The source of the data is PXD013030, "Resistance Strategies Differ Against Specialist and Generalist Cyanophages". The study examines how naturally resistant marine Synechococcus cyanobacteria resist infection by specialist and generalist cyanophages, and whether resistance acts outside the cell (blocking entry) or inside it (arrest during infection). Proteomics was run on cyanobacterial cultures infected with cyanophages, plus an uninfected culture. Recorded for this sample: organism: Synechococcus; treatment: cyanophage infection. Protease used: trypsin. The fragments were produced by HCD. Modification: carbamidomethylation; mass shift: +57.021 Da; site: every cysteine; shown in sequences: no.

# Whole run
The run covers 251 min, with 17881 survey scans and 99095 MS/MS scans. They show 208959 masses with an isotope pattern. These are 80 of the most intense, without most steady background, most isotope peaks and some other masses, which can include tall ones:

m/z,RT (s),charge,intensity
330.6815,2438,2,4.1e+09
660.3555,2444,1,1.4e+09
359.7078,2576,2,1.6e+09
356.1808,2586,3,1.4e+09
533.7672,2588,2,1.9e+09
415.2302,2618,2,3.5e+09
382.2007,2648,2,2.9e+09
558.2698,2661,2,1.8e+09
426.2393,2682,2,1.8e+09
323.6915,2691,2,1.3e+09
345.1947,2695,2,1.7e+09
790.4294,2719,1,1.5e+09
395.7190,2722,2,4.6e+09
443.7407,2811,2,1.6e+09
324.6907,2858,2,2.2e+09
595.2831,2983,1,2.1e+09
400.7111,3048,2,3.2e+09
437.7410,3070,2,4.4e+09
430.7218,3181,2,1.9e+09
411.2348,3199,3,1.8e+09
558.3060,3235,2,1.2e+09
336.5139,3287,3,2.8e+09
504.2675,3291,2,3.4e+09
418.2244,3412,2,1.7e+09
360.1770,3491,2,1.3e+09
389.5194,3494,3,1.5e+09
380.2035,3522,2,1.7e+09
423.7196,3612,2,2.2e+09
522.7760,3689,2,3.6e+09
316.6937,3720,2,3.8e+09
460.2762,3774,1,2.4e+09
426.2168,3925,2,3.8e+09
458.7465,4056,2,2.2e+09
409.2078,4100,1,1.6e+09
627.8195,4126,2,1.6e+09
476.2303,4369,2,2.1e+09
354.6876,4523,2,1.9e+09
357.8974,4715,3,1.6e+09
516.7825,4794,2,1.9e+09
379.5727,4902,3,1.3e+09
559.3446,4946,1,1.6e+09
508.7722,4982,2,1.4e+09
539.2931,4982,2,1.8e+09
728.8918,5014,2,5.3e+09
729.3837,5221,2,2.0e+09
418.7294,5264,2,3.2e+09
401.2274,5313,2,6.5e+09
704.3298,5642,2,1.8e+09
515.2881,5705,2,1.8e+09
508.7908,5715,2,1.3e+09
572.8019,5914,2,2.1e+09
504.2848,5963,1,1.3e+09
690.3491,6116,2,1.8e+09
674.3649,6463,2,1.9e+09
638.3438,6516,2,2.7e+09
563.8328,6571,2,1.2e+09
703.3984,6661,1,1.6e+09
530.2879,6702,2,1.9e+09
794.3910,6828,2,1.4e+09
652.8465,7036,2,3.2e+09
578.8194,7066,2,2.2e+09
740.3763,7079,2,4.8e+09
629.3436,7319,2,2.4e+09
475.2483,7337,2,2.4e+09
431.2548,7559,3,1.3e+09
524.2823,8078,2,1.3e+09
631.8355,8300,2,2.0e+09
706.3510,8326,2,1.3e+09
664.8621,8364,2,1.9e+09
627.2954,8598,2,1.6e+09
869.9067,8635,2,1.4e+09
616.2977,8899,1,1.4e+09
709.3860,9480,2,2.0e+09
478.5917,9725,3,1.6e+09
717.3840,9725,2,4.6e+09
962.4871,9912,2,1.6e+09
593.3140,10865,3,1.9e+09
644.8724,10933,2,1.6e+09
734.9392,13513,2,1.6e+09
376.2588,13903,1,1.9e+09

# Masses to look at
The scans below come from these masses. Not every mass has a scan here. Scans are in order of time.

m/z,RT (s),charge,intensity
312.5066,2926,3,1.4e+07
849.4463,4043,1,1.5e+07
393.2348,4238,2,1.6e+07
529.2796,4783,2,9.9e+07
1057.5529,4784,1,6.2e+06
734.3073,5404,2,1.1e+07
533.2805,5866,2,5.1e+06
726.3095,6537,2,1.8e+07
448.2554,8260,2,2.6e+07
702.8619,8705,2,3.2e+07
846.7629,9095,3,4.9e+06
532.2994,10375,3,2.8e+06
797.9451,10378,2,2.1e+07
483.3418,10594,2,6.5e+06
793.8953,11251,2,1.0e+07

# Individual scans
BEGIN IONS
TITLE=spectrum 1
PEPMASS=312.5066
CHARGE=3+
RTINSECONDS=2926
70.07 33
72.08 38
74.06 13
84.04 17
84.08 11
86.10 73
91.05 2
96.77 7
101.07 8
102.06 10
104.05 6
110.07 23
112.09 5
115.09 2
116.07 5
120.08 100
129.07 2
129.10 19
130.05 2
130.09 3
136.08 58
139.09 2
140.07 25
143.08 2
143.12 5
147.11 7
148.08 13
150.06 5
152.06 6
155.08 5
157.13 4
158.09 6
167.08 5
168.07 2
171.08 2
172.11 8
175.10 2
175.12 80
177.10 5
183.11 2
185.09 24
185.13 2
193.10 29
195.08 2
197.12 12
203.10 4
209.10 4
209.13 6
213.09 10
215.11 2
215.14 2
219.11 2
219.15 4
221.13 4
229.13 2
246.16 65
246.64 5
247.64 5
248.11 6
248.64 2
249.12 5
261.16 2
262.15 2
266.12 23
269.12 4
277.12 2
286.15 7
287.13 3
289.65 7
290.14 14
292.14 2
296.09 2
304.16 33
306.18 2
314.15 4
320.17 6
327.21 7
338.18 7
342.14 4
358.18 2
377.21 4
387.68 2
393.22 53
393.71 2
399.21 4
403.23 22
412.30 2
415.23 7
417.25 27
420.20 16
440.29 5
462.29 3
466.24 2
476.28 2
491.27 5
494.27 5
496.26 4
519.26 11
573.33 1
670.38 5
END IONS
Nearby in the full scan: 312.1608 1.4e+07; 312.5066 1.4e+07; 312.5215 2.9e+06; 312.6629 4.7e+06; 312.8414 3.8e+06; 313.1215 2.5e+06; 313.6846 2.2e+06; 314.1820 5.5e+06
Best hit: GAHPGVIER
Probability correct: 99%
Annotation:
* 70.07 = imm P
* 72.08 = imm V
* 84.04 = imm E-H2O
* 86.10 = imm L/I
* 101.07 = a2
* 102.06 = imm E
* 110.07 = imm H
* 112.09 = imm R-NH3
* 129.07 = b2
* 158.09 = y1-NH3
* 175.12 = y1
* 209.13 = y3 2+
* 248.11 = b3-H2O
* 266.12 = b3
* 286.15 = y2-H2O
* 287.13 = y2-NH3
* 292.14 = int HPG
* 304.16 = y2
* 417.25 = y3
* 420.20 = b5
* 491.27 = a6
* 519.26 = b6
* 573.33 = y5
* 670.38 = y6

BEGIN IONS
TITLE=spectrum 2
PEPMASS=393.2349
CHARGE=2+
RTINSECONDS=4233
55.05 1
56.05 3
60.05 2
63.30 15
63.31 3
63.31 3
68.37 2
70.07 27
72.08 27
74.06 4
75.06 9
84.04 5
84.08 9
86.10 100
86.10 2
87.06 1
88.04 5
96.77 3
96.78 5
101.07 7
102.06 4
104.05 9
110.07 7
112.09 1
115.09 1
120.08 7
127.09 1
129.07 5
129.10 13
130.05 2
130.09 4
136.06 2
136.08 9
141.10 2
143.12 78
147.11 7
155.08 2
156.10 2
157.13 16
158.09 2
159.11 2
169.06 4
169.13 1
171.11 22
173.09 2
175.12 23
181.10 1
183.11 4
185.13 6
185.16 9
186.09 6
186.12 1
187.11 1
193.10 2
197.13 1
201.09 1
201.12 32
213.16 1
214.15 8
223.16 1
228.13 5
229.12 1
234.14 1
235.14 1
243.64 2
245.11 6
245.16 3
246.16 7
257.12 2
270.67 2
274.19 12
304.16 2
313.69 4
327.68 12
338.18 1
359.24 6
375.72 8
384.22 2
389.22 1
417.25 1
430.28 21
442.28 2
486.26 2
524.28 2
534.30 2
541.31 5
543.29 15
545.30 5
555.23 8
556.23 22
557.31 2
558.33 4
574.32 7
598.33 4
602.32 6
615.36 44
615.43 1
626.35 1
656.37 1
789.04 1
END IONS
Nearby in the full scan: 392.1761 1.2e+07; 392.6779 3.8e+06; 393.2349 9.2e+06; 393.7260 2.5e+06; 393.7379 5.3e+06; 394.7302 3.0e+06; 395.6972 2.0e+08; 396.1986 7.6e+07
Best hit: GIGQAIAR
Probability correct: 90%
Annotation:
* 84.04 = imm Q-NH3
* 86.10 = imm L/I
* 101.07 = imm Q
* 112.09 = imm R-NH3
* 143.12 = a2
* 157.13 = int AI-CO
* 158.09 = y1-NH3
* 171.11 = b2
* 175.12 = y1
* 185.13 = int AI
* 186.09 = int GQ
* 228.13 = b3
* 246.16 = y2
* 257.12 = int GQA
* 338.18 = b4-H2O
* 359.24 = y3
* 384.22 = int QAIA
* 430.28 = y4
* 541.31 = y5-NH3
* 558.33 = y5
* 598.33 = y6-NH3
* 615.36 = y6

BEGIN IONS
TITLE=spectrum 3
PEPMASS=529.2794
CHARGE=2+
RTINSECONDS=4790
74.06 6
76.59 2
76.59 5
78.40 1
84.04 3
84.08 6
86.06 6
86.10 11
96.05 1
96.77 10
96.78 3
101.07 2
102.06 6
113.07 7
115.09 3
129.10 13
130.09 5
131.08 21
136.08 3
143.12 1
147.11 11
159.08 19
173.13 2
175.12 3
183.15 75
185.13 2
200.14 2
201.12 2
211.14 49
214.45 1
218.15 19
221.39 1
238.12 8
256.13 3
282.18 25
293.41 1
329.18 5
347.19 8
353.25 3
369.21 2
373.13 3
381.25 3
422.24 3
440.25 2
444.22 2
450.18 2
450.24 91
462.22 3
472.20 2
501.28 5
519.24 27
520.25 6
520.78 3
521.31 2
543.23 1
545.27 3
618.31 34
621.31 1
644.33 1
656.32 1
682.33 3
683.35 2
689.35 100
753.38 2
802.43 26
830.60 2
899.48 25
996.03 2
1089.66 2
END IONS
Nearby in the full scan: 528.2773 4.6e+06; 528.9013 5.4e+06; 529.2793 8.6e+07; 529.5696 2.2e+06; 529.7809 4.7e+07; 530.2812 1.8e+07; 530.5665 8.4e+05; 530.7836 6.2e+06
Best hit: GTPLAVGDEAK
Probability correct: 99%
Annotation:
* 74.06 = imm T
* 84.04 = imm E-H2O
* 84.08 = imm K-NH3
* 86.10 = imm L/I
* 102.06 = imm E
* 129.10 = y1-H2O
* 130.09 = y1-NH3
* 131.08 = a2
* 147.11 = y1
* 159.08 = b2
* 183.15 = int PL-CO
* 185.13 = int LA
* 200.14 = y2-H2O
* 201.12 = y2-NH3
* 211.14 = int PL
* 218.15 = y2
* 238.12 = b3-H2O
* 256.13 = b3
* 282.18 = int PLA
* 329.18 = y3-H2O
* 347.19 = y3
* 369.21 = b4
* 373.13 = int GDEA
* 381.25 = int PLAV
* 422.24 = b5-H2O
* 440.25 = b5
* 450.24 = y9 2+
* 462.22 = y4
* 519.24 = y5
* 521.31 = b6-H2O
* 618.31 = y6
* 689.35 = y7
* 802.43 = y8
* 899.48 = y9

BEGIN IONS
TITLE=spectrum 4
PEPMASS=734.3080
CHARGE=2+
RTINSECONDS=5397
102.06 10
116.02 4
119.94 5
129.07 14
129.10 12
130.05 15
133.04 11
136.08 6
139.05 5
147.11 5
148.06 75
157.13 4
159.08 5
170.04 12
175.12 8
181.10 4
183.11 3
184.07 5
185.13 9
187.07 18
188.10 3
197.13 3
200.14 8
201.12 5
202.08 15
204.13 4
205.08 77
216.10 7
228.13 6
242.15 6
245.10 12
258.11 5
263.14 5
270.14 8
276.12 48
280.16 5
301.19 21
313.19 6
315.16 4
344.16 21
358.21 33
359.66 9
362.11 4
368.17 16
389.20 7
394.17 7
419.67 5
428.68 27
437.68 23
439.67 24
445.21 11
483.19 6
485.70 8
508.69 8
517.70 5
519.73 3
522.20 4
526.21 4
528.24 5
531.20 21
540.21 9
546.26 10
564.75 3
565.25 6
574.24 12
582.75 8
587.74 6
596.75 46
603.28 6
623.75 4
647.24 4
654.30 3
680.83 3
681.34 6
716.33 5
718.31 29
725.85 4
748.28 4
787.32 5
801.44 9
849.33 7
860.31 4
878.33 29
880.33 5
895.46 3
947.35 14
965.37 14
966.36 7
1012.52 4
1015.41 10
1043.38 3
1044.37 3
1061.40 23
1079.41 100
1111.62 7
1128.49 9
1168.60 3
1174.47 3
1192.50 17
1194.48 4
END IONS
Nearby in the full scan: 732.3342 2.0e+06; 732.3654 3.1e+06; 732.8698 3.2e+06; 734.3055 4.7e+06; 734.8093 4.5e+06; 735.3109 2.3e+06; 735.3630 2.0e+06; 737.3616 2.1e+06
Best hit: M[+15.9949]PVTTGDCSNIAGE
Probability correct: 98%
Annotation:
* 102.06 = imm E
* 129.07 = int AG
* 130.05 = y1-H2O
* 133.04 = imm C(cam)
* 148.06 = y1
* 157.13 = int IA-CO
* 159.08 = int TG
* 181.10 = b2-CH4SO
* 183.11 = int VT-H2O
* 184.07 = int SN-H2O
* 185.13 = int IA
* 187.07 = y2-H2O
* 197.13 = int PV
* 200.14 = int NI-CO
* 201.12 = int VT
* 202.08 = int SN
* 205.08 = y2
* 228.13 = int NI
* 242.15 = int IAG
* 245.10 = b2
* 258.11 = y3-H2O
* 276.12 = y3
* 280.16 = b3-CH4SO
* 315.16 = int SNI
* 344.16 = b3
* 362.11 = int CSN
* 389.20 = y4
* 445.21 = b4
* 546.26 = b5
* 603.28 = b6
* 718.31 = b7
* 878.33 = b8
* 947.35 = b9-H2O
* 965.37 = b9
* 1061.40 = b10-H2O
* 1079.41 = b10
* 1128.49 = b11-CH4SO
* 1192.50 = b11

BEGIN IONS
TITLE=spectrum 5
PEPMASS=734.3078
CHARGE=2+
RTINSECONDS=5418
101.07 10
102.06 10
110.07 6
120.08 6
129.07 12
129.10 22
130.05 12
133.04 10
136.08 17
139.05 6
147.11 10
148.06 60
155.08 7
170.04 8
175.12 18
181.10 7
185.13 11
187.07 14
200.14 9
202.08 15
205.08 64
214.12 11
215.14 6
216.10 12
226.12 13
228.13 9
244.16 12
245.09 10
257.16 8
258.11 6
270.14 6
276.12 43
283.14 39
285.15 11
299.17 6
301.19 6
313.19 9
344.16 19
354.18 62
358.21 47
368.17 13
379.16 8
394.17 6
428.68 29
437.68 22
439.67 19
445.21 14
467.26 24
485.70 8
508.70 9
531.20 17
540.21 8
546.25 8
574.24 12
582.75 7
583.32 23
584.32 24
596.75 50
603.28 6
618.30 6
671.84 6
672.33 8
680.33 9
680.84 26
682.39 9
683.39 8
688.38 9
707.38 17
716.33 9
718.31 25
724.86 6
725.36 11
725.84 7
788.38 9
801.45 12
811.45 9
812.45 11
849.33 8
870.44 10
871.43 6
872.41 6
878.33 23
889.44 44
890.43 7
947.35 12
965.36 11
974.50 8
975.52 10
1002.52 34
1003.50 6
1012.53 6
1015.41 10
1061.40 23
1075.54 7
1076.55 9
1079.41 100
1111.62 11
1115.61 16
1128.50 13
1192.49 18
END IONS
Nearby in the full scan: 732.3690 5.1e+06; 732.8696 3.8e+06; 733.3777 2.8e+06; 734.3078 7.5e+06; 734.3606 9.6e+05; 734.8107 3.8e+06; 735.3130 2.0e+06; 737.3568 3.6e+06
Same precursor as scan 4 and at about the same time. The peaks in common include that scan's b7, b8, b9, b10, b11, y1, y2 and y3.
Best hit: M[+15.9949]PVTTGDCSNIAGE
Probability correct: 95%
Annotation:
* 102.06 = imm E
* 130.05 = y1-H2O
* 133.04 = imm C(cam)
* 148.06 = y1
* 181.10 = b2-CH4SO
* 187.07 = y2-H2O
* 205.08 = y2
* 245.09 = b2
* 258.11 = y3-H2O
* 276.12 = y3
* 299.17 = int NIA
* 344.16 = b3
* 445.21 = b4
* 546.25 = b5
* 603.28 = b6
* 718.31 = b7
* 878.33 = b8
* 947.35 = b9-H2O
* 965.36 = b9
* 1015.41 = b10-CH4SO
* 1061.40 = b10-H2O
* 1079.41 = b10
* 1128.50 = b11-CH4SO
* 1192.49 = b11

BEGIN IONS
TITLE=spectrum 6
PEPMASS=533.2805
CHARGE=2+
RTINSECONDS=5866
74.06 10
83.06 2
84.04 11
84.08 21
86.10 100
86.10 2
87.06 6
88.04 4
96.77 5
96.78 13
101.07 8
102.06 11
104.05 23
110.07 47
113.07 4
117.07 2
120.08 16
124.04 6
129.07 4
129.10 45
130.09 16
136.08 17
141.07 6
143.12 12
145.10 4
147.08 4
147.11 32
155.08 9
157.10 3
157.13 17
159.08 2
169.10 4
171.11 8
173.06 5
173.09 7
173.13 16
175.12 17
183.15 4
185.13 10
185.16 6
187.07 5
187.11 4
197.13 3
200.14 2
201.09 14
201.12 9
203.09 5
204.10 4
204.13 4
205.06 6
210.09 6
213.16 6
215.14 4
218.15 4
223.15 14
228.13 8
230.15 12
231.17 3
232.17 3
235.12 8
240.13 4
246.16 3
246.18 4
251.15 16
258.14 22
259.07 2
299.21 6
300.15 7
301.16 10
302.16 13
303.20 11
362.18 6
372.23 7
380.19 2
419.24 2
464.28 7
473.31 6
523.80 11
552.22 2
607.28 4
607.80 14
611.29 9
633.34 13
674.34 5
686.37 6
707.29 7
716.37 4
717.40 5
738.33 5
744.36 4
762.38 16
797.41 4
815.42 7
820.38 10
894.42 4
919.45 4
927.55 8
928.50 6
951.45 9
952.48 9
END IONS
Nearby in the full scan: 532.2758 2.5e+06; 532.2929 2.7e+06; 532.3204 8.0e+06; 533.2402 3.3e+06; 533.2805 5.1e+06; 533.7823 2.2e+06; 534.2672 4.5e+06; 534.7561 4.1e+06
Best hit: HLEPDDLVK
Probability correct: 99%
Annotation:
* 84.04 = imm E-H2O
* 84.08 = imm K-NH3
* 86.10 = imm L/I
* 88.04 = imm D
* 102.06 = imm E
* 110.07 = imm H
* 129.10 = y1-H2O
* 130.09 = y1-NH3
* 147.11 = y1
* 223.15 = a2
* 246.18 = y2
* 251.15 = b2
* 362.18 = b3-H2O
* 380.19 = b3
* 686.37 = y6
* 707.29 = b6
* 797.41 = y7-H2O
* 815.42 = y7
* 820.38 = b7
* 919.45 = b8
* 928.50 = y8

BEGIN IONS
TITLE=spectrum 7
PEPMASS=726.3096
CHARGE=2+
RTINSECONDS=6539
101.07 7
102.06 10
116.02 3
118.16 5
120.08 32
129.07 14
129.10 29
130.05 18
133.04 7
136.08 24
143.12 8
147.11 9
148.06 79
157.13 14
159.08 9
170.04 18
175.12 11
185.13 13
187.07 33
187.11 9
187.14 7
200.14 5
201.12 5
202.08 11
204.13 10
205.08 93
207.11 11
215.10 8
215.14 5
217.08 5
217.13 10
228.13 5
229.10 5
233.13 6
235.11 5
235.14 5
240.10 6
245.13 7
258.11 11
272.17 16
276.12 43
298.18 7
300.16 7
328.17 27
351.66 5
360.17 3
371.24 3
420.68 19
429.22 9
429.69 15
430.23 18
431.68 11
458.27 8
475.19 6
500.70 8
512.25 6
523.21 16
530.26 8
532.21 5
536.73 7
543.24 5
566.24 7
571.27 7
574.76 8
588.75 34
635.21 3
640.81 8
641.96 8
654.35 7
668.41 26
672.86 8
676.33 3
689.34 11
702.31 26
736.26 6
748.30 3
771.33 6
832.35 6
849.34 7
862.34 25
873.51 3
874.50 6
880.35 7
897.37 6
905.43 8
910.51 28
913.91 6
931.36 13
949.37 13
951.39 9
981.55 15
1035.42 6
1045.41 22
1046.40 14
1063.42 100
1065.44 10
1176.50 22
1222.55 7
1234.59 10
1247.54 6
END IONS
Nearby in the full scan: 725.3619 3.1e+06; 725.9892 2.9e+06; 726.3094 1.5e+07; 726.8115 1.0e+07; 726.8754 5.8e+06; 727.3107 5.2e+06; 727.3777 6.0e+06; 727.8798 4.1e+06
Relative to scan 5, the neutral mass is about 16.00 Da lighter. The peaks in common include scan 5's y1, y2 and y3. Shifted by that mass: that scan's b2 to 229.10, b3 to 328.17, b4 to 429.22, b5 to 530.26, b7 to 702.31.
Best hit: MPVTTGDCSNIAGE
Probability correct: 85%
Lower-ranked matches: PMVTTGDCSNIAGE (10%)
Annotation for the first candidate:
* 101.07 = int AG-CO
* 102.06 = imm E
* 129.07 = int AG
* 130.05 = y1-H2O
* 133.04 = imm C(cam)
* 148.06 = y1
* 157.13 = int IA-CO
* 159.08 = int TG
* 185.13 = int IA
* 187.07 = y2-H2O
* 200.14 = int NI-CO
* 201.12 = int VT
* 202.08 = int SN
* 205.08 = y2
* 228.13 = int NI
* 229.10 = b2
* 258.11 = y3-H2O
* 276.12 = y3
* 298.18 = int PVT
* 328.17 = b3
* 429.22 = b4
* 475.19 = int CSNI
* 512.25 = b5-H2O
* 530.26 = b5
* 571.27 = int PVTTGD
* 702.31 = b7
* 862.34 = b8
* 931.36 = b9-H2O
* 949.37 = b9
* 1035.42 = a10
* 1045.41 = b10-H2O
* 1046.40 = b10-NH3
* 1063.42 = b10
* 1176.50 = b11
* 1247.54 = b12

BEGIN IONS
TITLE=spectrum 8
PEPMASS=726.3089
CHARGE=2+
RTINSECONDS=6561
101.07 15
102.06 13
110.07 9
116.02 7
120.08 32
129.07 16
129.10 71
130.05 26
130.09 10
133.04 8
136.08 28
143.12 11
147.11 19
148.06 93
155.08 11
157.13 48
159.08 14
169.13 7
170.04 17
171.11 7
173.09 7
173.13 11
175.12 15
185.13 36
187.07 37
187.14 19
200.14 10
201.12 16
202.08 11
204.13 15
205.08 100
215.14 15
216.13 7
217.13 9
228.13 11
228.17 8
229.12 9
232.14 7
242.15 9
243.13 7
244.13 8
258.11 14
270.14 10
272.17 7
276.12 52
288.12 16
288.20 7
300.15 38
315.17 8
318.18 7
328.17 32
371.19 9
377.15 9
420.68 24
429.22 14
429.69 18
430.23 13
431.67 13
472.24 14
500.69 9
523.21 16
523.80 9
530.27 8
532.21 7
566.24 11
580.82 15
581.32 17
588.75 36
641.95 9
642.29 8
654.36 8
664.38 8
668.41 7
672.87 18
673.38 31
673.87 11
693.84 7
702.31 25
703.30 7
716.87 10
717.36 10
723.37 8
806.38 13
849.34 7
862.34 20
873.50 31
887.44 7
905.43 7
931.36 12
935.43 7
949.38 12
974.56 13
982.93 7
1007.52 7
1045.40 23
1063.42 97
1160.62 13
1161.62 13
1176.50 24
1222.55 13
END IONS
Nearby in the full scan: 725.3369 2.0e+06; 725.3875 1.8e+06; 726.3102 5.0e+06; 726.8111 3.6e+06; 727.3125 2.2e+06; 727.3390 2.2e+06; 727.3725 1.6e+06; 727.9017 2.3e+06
The same precursor as scan 7 and at about the same time. The peaks in common include that scan's b7, b8, b9, b10, b11, y1, y2 and y3.
Best hit: MPVTTGDCSNIAGE
Probability correct: 98%
Annotation:
* 102.06 = imm E
* 130.05 = y1-H2O
* 133.04 = imm C(cam)
* 148.06 = y1
* 187.07 = y2-H2O
* 205.08 = y2
* 242.15 = int IAG
* 258.11 = y3-H2O
* 276.12 = y3
* 315.17 = int SNI
* 328.17 = b3
* 371.19 = y4-H2O
* 429.22 = b4
* 530.27 = b5
* 702.31 = b7
* 862.34 = b8
* 931.36 = b9-H2O
* 949.38 = b9
* 1045.40 = b10-H2O
* 1063.42 = b10
* 1176.50 = b11

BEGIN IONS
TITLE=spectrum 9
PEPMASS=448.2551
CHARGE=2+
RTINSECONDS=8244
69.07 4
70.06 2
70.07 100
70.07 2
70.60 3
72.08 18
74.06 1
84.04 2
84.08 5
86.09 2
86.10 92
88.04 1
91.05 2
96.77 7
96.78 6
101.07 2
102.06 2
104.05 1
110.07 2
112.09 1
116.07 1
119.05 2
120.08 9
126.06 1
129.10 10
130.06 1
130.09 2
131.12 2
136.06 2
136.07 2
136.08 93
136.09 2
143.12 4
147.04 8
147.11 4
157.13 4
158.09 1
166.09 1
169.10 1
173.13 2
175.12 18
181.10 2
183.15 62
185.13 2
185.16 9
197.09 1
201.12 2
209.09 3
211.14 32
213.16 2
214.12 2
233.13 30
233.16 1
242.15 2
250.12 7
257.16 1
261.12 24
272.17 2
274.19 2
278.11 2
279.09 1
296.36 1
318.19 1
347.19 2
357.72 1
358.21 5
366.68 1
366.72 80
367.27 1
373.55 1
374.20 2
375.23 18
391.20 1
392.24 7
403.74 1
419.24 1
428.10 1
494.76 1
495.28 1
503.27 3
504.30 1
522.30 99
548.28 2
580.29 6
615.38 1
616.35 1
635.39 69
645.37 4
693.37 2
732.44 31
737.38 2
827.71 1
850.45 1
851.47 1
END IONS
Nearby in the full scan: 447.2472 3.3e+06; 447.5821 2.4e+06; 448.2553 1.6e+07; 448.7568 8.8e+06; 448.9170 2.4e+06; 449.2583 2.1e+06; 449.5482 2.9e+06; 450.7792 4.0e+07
Best hit: YPIFTVR
Probability correct: 99%
Annotation:
* 70.07 = imm P
* 72.08 = imm V
* 74.06 = imm T
* 86.10 = imm L/I
* 112.09 = imm R-NH3
* 120.08 = imm F
* 136.08 = imm Y
* 158.09 = y1-NH3
* 173.13 = int TV-CO
* 175.12 = y1
* 183.15 = int PI-CO
* 201.12 = int TV
* 211.14 = int PI
* 233.13 = a2
* 257.16 = y2-NH3
* 261.12 = b2
* 274.19 = y2
* 318.19 = y5 2+
* 357.72 = y6-H2O 2+
* 358.21 = y3-NH3
* 366.72 = y6 2+
* 374.20 = b3
* 375.23 = y3
* 504.30 = y4-H2O
* 522.30 = y4
* 635.39 = y5
* 732.44 = y6

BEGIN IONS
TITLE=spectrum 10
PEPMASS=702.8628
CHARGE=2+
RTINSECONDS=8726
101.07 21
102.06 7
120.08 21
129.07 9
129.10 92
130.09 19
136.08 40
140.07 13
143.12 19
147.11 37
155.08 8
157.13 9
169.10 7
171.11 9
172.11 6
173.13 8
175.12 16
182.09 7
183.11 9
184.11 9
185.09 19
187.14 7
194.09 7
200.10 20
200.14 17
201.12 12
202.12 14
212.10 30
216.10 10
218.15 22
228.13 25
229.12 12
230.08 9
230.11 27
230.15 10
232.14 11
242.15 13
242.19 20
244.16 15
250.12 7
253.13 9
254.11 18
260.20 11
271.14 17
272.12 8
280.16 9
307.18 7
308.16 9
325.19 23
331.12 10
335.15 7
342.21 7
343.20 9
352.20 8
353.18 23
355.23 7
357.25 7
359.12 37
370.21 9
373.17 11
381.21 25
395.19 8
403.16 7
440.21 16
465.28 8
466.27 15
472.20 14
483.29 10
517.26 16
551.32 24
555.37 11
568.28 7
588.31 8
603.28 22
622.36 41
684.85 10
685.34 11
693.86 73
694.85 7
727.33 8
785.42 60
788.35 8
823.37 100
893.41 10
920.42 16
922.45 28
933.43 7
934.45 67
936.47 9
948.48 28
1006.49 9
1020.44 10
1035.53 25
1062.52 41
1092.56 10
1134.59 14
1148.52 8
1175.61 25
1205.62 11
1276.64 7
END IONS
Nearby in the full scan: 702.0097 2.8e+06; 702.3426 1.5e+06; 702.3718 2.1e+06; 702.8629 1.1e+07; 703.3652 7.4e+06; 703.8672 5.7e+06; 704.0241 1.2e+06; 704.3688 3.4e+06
Best hit: QAAVLVPYVECR
Probability correct: 90%
Annotation:
* 101.07 = a1
* 102.06 = imm E
* 136.08 = imm Y
* 172.11 = a2
* 175.12 = y1
* 182.09 = b2-H2O
* 200.10 = b2
* 242.15 = int AAV
* 253.13 = b3-H2O
* 254.11 = b3-NH3
* 271.14 = b3
* 335.15 = y2
* 352.20 = b4-H2O
* 353.18 = b4-NH3
* 355.23 = int AAVL
* 370.21 = b4
* 465.28 = b5-H2O
* 466.27 = b5-NH3
* 483.29 = b5
* 693.86 = parent-H2O 2+
* 823.37 = y6
* 922.45 = y7
* 1035.53 = y8
* 1134.59 = y9
* 1205.62 = y10

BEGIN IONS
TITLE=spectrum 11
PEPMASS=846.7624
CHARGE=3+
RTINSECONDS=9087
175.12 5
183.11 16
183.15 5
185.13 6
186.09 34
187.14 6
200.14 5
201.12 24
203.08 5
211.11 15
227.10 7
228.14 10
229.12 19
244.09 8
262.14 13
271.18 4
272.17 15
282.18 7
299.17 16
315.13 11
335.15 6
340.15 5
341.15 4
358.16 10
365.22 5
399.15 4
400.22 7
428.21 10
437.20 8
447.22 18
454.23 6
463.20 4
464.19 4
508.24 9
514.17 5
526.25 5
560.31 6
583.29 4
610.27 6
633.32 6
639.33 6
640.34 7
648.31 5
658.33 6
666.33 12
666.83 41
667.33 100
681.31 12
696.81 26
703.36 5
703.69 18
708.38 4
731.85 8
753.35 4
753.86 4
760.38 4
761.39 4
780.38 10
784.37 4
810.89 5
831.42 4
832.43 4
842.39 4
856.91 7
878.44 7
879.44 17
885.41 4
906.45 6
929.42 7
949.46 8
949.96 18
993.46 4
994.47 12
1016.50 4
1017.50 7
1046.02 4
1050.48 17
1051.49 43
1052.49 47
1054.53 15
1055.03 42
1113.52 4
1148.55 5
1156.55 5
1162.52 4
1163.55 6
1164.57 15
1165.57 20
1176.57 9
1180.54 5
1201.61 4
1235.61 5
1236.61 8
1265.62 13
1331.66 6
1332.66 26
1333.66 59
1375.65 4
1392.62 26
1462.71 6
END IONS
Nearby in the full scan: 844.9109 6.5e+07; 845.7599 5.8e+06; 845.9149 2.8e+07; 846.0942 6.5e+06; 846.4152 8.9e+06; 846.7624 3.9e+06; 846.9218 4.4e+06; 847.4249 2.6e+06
Best hit: IAGGEPISVQQGEINLSGHAIECR as its M+3 isotope
Probability correct: 80%
Lower-ranked matches: IAGGEPISVQ[+0.9840]QGEINLSGHAIECR as its M+2 isotope (5%)
Annotation for the first candidate:
* 175.12 = y1
* 185.13 = b2
* 271.18 = a4
* 299.17 = b4
* 335.15 = y2
* 400.22 = a5
* 428.21 = b5
* 464.19 = y3
* 648.31 = y5
* 842.39 = y7
* 929.42 = y8
* 949.46 = y17 2+
* 949.96 = y17 2+ iso1
* 1046.02 = y19-NH3 2+
* 1054.53 = y19 2+
* 1055.03 = y19 2+ iso1
* 1156.55 = y10

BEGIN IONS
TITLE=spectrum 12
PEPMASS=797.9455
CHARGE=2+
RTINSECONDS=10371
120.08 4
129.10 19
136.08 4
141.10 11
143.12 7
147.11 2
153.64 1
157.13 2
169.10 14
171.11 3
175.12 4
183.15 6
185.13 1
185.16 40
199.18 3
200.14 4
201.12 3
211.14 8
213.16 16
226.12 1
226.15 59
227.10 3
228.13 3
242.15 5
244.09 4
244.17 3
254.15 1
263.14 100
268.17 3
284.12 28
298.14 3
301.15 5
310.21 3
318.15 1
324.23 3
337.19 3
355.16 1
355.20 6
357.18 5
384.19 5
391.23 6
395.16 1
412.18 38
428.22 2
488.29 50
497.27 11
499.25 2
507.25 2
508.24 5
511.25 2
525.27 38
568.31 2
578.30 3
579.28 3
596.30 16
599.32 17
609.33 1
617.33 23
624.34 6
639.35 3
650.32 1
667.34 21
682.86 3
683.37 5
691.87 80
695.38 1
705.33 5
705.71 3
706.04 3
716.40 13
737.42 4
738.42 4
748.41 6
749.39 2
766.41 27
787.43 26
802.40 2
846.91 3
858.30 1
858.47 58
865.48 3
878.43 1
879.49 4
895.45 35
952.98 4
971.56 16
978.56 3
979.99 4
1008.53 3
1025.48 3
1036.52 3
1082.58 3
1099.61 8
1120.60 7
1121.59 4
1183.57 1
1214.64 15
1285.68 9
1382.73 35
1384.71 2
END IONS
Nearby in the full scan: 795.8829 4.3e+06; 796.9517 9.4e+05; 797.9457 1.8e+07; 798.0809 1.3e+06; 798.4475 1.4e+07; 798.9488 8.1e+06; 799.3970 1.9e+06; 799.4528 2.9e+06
Best hit: VLPADQIAAVEPKPF
Probability correct: 99%
Annotation:
* 120.08 = imm F
* 141.10 = int PA-CO
* 143.12 = int AV-CO
* 157.13 = int IA-CO
* 169.10 = int PA
* 171.11 = int AV
* 183.15 = int LP-CO
* 185.13 = int IA
* 185.16 = a2
* 211.14 = int LP
* 213.16 = b2
* 226.15 = int PK
* 227.10 = int EP
* 242.15 = int QI
* 244.09 = int DQ
* 263.14 = y2
* 284.12 = int PAD
* 310.21 = b3
* 337.19 = int EPK-H2O
* 355.20 = int EPK
* 357.18 = int DQI
* 391.23 = y3
* 412.18 = int PADQ
* 428.22 = int ADQI
* 488.29 = y4
* 525.27 = int PADQI
* 596.30 = int PADQIA
* 599.32 = y5-H2O
* 617.33 = y5
* 624.34 = b6
* 682.86 = y13-H2O 2+
* 691.87 = y13 2+
* 716.40 = y6
* 737.42 = b7
* 748.41 = y14 2+
* 787.43 = y7
* 858.47 = y8
* 879.49 = b9
* 971.56 = y9
* 978.56 = b10
* 1082.58 = y10-NH3
* 1099.61 = y10
* 1214.64 = y11
* 1285.68 = y12
* 1382.73 = y13

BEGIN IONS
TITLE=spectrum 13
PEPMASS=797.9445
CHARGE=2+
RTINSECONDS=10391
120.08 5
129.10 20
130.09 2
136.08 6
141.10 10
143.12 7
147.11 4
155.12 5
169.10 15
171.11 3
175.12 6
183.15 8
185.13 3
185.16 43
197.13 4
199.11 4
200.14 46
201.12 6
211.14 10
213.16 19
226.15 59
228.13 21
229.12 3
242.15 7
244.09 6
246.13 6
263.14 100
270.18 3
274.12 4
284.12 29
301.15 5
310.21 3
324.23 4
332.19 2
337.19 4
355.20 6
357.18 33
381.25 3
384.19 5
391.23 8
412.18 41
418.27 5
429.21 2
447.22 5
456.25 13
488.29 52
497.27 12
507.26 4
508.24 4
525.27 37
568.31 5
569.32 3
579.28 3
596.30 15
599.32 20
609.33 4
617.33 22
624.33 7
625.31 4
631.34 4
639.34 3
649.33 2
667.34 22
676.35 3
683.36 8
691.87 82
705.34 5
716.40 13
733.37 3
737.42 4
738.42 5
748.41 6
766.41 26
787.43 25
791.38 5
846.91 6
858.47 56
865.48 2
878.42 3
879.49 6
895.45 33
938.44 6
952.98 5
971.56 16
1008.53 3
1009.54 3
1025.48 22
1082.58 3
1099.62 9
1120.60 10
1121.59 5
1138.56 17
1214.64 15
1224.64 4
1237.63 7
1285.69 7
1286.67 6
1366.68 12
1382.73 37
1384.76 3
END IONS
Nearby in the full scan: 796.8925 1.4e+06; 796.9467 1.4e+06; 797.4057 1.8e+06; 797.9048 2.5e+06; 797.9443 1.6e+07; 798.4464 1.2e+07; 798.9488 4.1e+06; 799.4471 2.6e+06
Same precursor as scan 12 and at about the same time. Shared peaks include that scan's y8, y9, y10, y11, y12, y13, y13 2+ and y14 2+.
Best hit: VLPADQIAAVEPKPF
Probability correct: 99%
Annotation:
* 120.08 = imm F
* 141.10 = int PA-CO
* 143.12 = int AV-CO
* 169.10 = int PA
* 171.11 = int AV
* 183.15 = int LP-CO
* 185.13 = int IA
* 185.16 = a2
* 201.12 = int VE-CO
* 211.14 = int LP
* 213.16 = b2
* 226.15 = int PK
* 229.12 = int VE
* 242.15 = int QI
* 244.09 = int DQ
* 263.14 = y2
* 284.12 = int PAD
* 310.21 = b3
* 337.19 = int EPK-H2O
* 355.20 = int EPK
* 357.18 = int DQI
* 381.25 = b4
* 391.23 = y3
* 412.18 = int PADQ
* 488.29 = y4
* 525.27 = int PADQI
* 596.30 = int PADQIA
* 599.32 = y5-H2O
* 617.33 = y5
* 624.33 = b6
* 683.36 = y13-NH3 2+
* 691.87 = y13 2+
* 716.40 = y6
* 737.42 = b7
* 748.41 = y14 2+
* 787.43 = y7
* 858.47 = y8
* 879.49 = b9
* 971.56 = y9
* 1082.58 = y10-NH3
* 1099.62 = y10
* 1214.64 = y11
* 1285.69 = y12
* 1382.73 = y13

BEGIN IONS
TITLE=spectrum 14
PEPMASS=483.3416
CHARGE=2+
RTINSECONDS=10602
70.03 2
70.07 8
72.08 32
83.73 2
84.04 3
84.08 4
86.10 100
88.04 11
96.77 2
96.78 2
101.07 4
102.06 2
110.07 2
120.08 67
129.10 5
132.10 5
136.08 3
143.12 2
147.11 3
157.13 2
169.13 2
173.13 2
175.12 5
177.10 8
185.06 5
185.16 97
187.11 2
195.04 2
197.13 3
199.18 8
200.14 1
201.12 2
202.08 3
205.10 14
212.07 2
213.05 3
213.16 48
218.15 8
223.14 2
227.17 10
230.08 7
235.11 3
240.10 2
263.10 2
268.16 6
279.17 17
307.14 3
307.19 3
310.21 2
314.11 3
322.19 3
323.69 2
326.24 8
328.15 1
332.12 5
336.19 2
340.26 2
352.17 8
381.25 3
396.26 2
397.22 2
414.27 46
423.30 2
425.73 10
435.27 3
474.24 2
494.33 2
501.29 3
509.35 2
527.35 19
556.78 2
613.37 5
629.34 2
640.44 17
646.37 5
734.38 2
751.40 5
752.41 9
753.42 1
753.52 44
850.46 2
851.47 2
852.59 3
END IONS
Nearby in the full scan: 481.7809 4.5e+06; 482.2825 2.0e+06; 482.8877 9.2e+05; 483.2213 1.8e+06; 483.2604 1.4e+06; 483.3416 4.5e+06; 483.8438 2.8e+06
Best hit: LVLLLPVAK
Probability correct: 99%
Annotation:
* 70.07 = imm P
* 72.08 = imm V
* 84.08 = imm K-NH3
* 86.10 = imm L/I
* 129.10 = y1-H2O
* 147.11 = y1
* 169.13 = int PV-CO
* 185.16 = a2
* 197.13 = int PV
* 199.18 = int LL-CO
* 200.14 = y2-H2O
* 201.12 = y2-NH3
* 213.16 = b2
* 218.15 = y2
* 227.17 = int LL
* 268.16 = int PVA
* 310.21 = int LPV
* 326.24 = b3
* 340.26 = int LLL
* 381.25 = int LPVA
* 396.26 = y4-H2O
* 414.27 = y4
* 423.30 = int LLPV
* 527.35 = y5
* 640.44 = y6
* 753.52 = y7
* 852.59 = y8

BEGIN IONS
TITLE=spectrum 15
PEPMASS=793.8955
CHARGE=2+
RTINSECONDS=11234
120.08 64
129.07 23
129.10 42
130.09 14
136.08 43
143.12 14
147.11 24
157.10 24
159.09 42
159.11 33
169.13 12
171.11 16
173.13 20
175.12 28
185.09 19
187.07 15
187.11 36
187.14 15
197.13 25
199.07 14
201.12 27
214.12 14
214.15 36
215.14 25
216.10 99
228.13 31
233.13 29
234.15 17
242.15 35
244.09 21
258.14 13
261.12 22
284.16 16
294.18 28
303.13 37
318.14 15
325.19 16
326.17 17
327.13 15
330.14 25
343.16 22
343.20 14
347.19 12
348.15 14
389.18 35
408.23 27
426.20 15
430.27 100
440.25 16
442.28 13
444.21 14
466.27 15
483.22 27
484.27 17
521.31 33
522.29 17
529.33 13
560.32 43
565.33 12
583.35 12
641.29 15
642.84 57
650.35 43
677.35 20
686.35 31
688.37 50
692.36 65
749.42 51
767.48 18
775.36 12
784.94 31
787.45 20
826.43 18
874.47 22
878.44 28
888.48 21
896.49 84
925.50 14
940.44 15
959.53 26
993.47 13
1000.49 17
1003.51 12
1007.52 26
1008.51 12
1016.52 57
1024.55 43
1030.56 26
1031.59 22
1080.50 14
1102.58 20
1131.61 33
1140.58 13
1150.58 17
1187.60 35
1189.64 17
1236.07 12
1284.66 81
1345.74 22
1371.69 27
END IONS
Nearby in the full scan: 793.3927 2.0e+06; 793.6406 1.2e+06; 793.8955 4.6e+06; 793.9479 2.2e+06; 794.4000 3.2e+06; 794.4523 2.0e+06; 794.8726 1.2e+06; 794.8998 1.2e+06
Best hit: TNSPYQFVELNFK
Probability correct: 99%
Annotation:
* 120.08 = imm F
* 129.10 = y1-H2O
* 130.09 = y1-NH3
* 136.08 = imm Y
* 147.11 = y1
* 199.07 = b2-NH3
* 216.10 = b2
* 294.18 = y2
* 303.13 = b3
* 330.14 = int SPY-H2O
* 348.15 = int SPY
* 389.18 = int PYQ
* 408.23 = y3
* 521.31 = y4
* 642.84 = y10 2+
* 650.35 = y5
* 677.35 = y11-H2O 2+
* 686.35 = y11 2+
* 749.42 = y6
* 896.49 = y7
* 1007.52 = y8-NH3
* 1024.55 = y8
* 1187.60 = y9
* 1284.66 = y10
* 1371.69 = y11

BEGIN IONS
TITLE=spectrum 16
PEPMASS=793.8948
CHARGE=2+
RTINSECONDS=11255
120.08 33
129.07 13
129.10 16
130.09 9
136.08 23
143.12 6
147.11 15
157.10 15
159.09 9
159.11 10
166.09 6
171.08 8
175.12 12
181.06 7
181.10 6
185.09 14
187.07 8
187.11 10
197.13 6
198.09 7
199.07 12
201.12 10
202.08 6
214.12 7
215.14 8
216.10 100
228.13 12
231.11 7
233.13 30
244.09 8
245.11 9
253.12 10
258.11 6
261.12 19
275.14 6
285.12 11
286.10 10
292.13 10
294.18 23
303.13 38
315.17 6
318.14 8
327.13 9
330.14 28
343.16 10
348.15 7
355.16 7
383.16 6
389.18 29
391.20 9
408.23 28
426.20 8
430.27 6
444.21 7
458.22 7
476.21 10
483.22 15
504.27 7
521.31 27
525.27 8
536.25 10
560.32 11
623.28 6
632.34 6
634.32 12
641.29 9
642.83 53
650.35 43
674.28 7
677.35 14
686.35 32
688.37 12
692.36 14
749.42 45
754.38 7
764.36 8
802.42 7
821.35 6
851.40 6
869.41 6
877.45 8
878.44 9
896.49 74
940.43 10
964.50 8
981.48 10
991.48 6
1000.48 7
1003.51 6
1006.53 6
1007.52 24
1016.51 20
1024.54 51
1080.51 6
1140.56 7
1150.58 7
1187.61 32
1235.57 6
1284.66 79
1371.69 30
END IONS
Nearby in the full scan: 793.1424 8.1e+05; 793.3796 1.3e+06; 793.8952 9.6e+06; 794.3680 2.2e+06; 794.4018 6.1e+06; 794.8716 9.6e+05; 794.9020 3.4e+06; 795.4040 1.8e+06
The same precursor as scan 15 and at about the same time. Recurring here: scan 15's y6, y7, y8, y9, y10, y10 2+, y11 and y11 2+.
Best hit: TNSPYQFVELNFK
Probability correct: 99%
Annotation:
* 120.08 = imm F
* 129.10 = y1-H2O
* 130.09 = y1-NH3
* 136.08 = imm Y
* 147.11 = y1
* 157.10 = int SP-CO
* 185.09 = int SP
* 198.09 = b2-H2O
* 199.07 = b2-NH3
* 202.08 = int NS
* 216.10 = b2
* 228.13 = int LN
* 233.13 = int PY-CO
* 261.12 = int PY
* 275.14 = a3
* 285.12 = b3-H2O
* 286.10 = b3-NH3
* 292.13 = int YQ
* 294.18 = y2
* 303.13 = b3
* 330.14 = int SPY-H2O
* 348.15 = int SPY
* 383.16 = b4-NH3
* 389.18 = int PYQ
* 391.20 = y3-NH3
* 408.23 = y3
* 476.21 = int SPYQ
* 521.31 = y4
* 536.25 = int PYQF
* 632.34 = y5-H2O
* 634.32 = y10-NH3 2+
* 642.83 = y10 2+
* 650.35 = y5
* 674.28 = b6-NH3
* 677.35 = y11-H2O 2+
* 686.35 = y11 2+
* 749.42 = y6
* 764.36 = int PYQFVE
* 821.35 = b7-NH3
* 896.49 = y7
* 1006.53 = y8-H2O
* 1007.52 = y8-NH3
* 1024.54 = y8
* 1187.61 = y9
* 1284.66 = y10
* 1371.69 = y11

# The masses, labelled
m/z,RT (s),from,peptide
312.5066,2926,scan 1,GAHPGVIER
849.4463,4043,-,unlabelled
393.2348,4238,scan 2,GIGQAIAR
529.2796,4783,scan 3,GTPLAVGDEAK
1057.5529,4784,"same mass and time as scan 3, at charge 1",GTPLAVGDEAK
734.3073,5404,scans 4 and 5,M[+15.9949]PVTTGDCSNIAGE
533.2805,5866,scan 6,HLEPDDLVK
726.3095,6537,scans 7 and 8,MPVTTGDCSNIAGE
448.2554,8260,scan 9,YPIFTVR
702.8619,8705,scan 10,QAAVLVPYVECR
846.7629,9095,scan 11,IAGGEPISVQQGEINLSGHAIECR as its M+3 isotope (uncertain)
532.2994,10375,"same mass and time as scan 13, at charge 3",VLPADQIAAVEPKPF
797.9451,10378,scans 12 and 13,VLPADQIAAVEPKPF
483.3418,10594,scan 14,LVLLLPVAK
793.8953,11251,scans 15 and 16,TNSPYQFVELNFK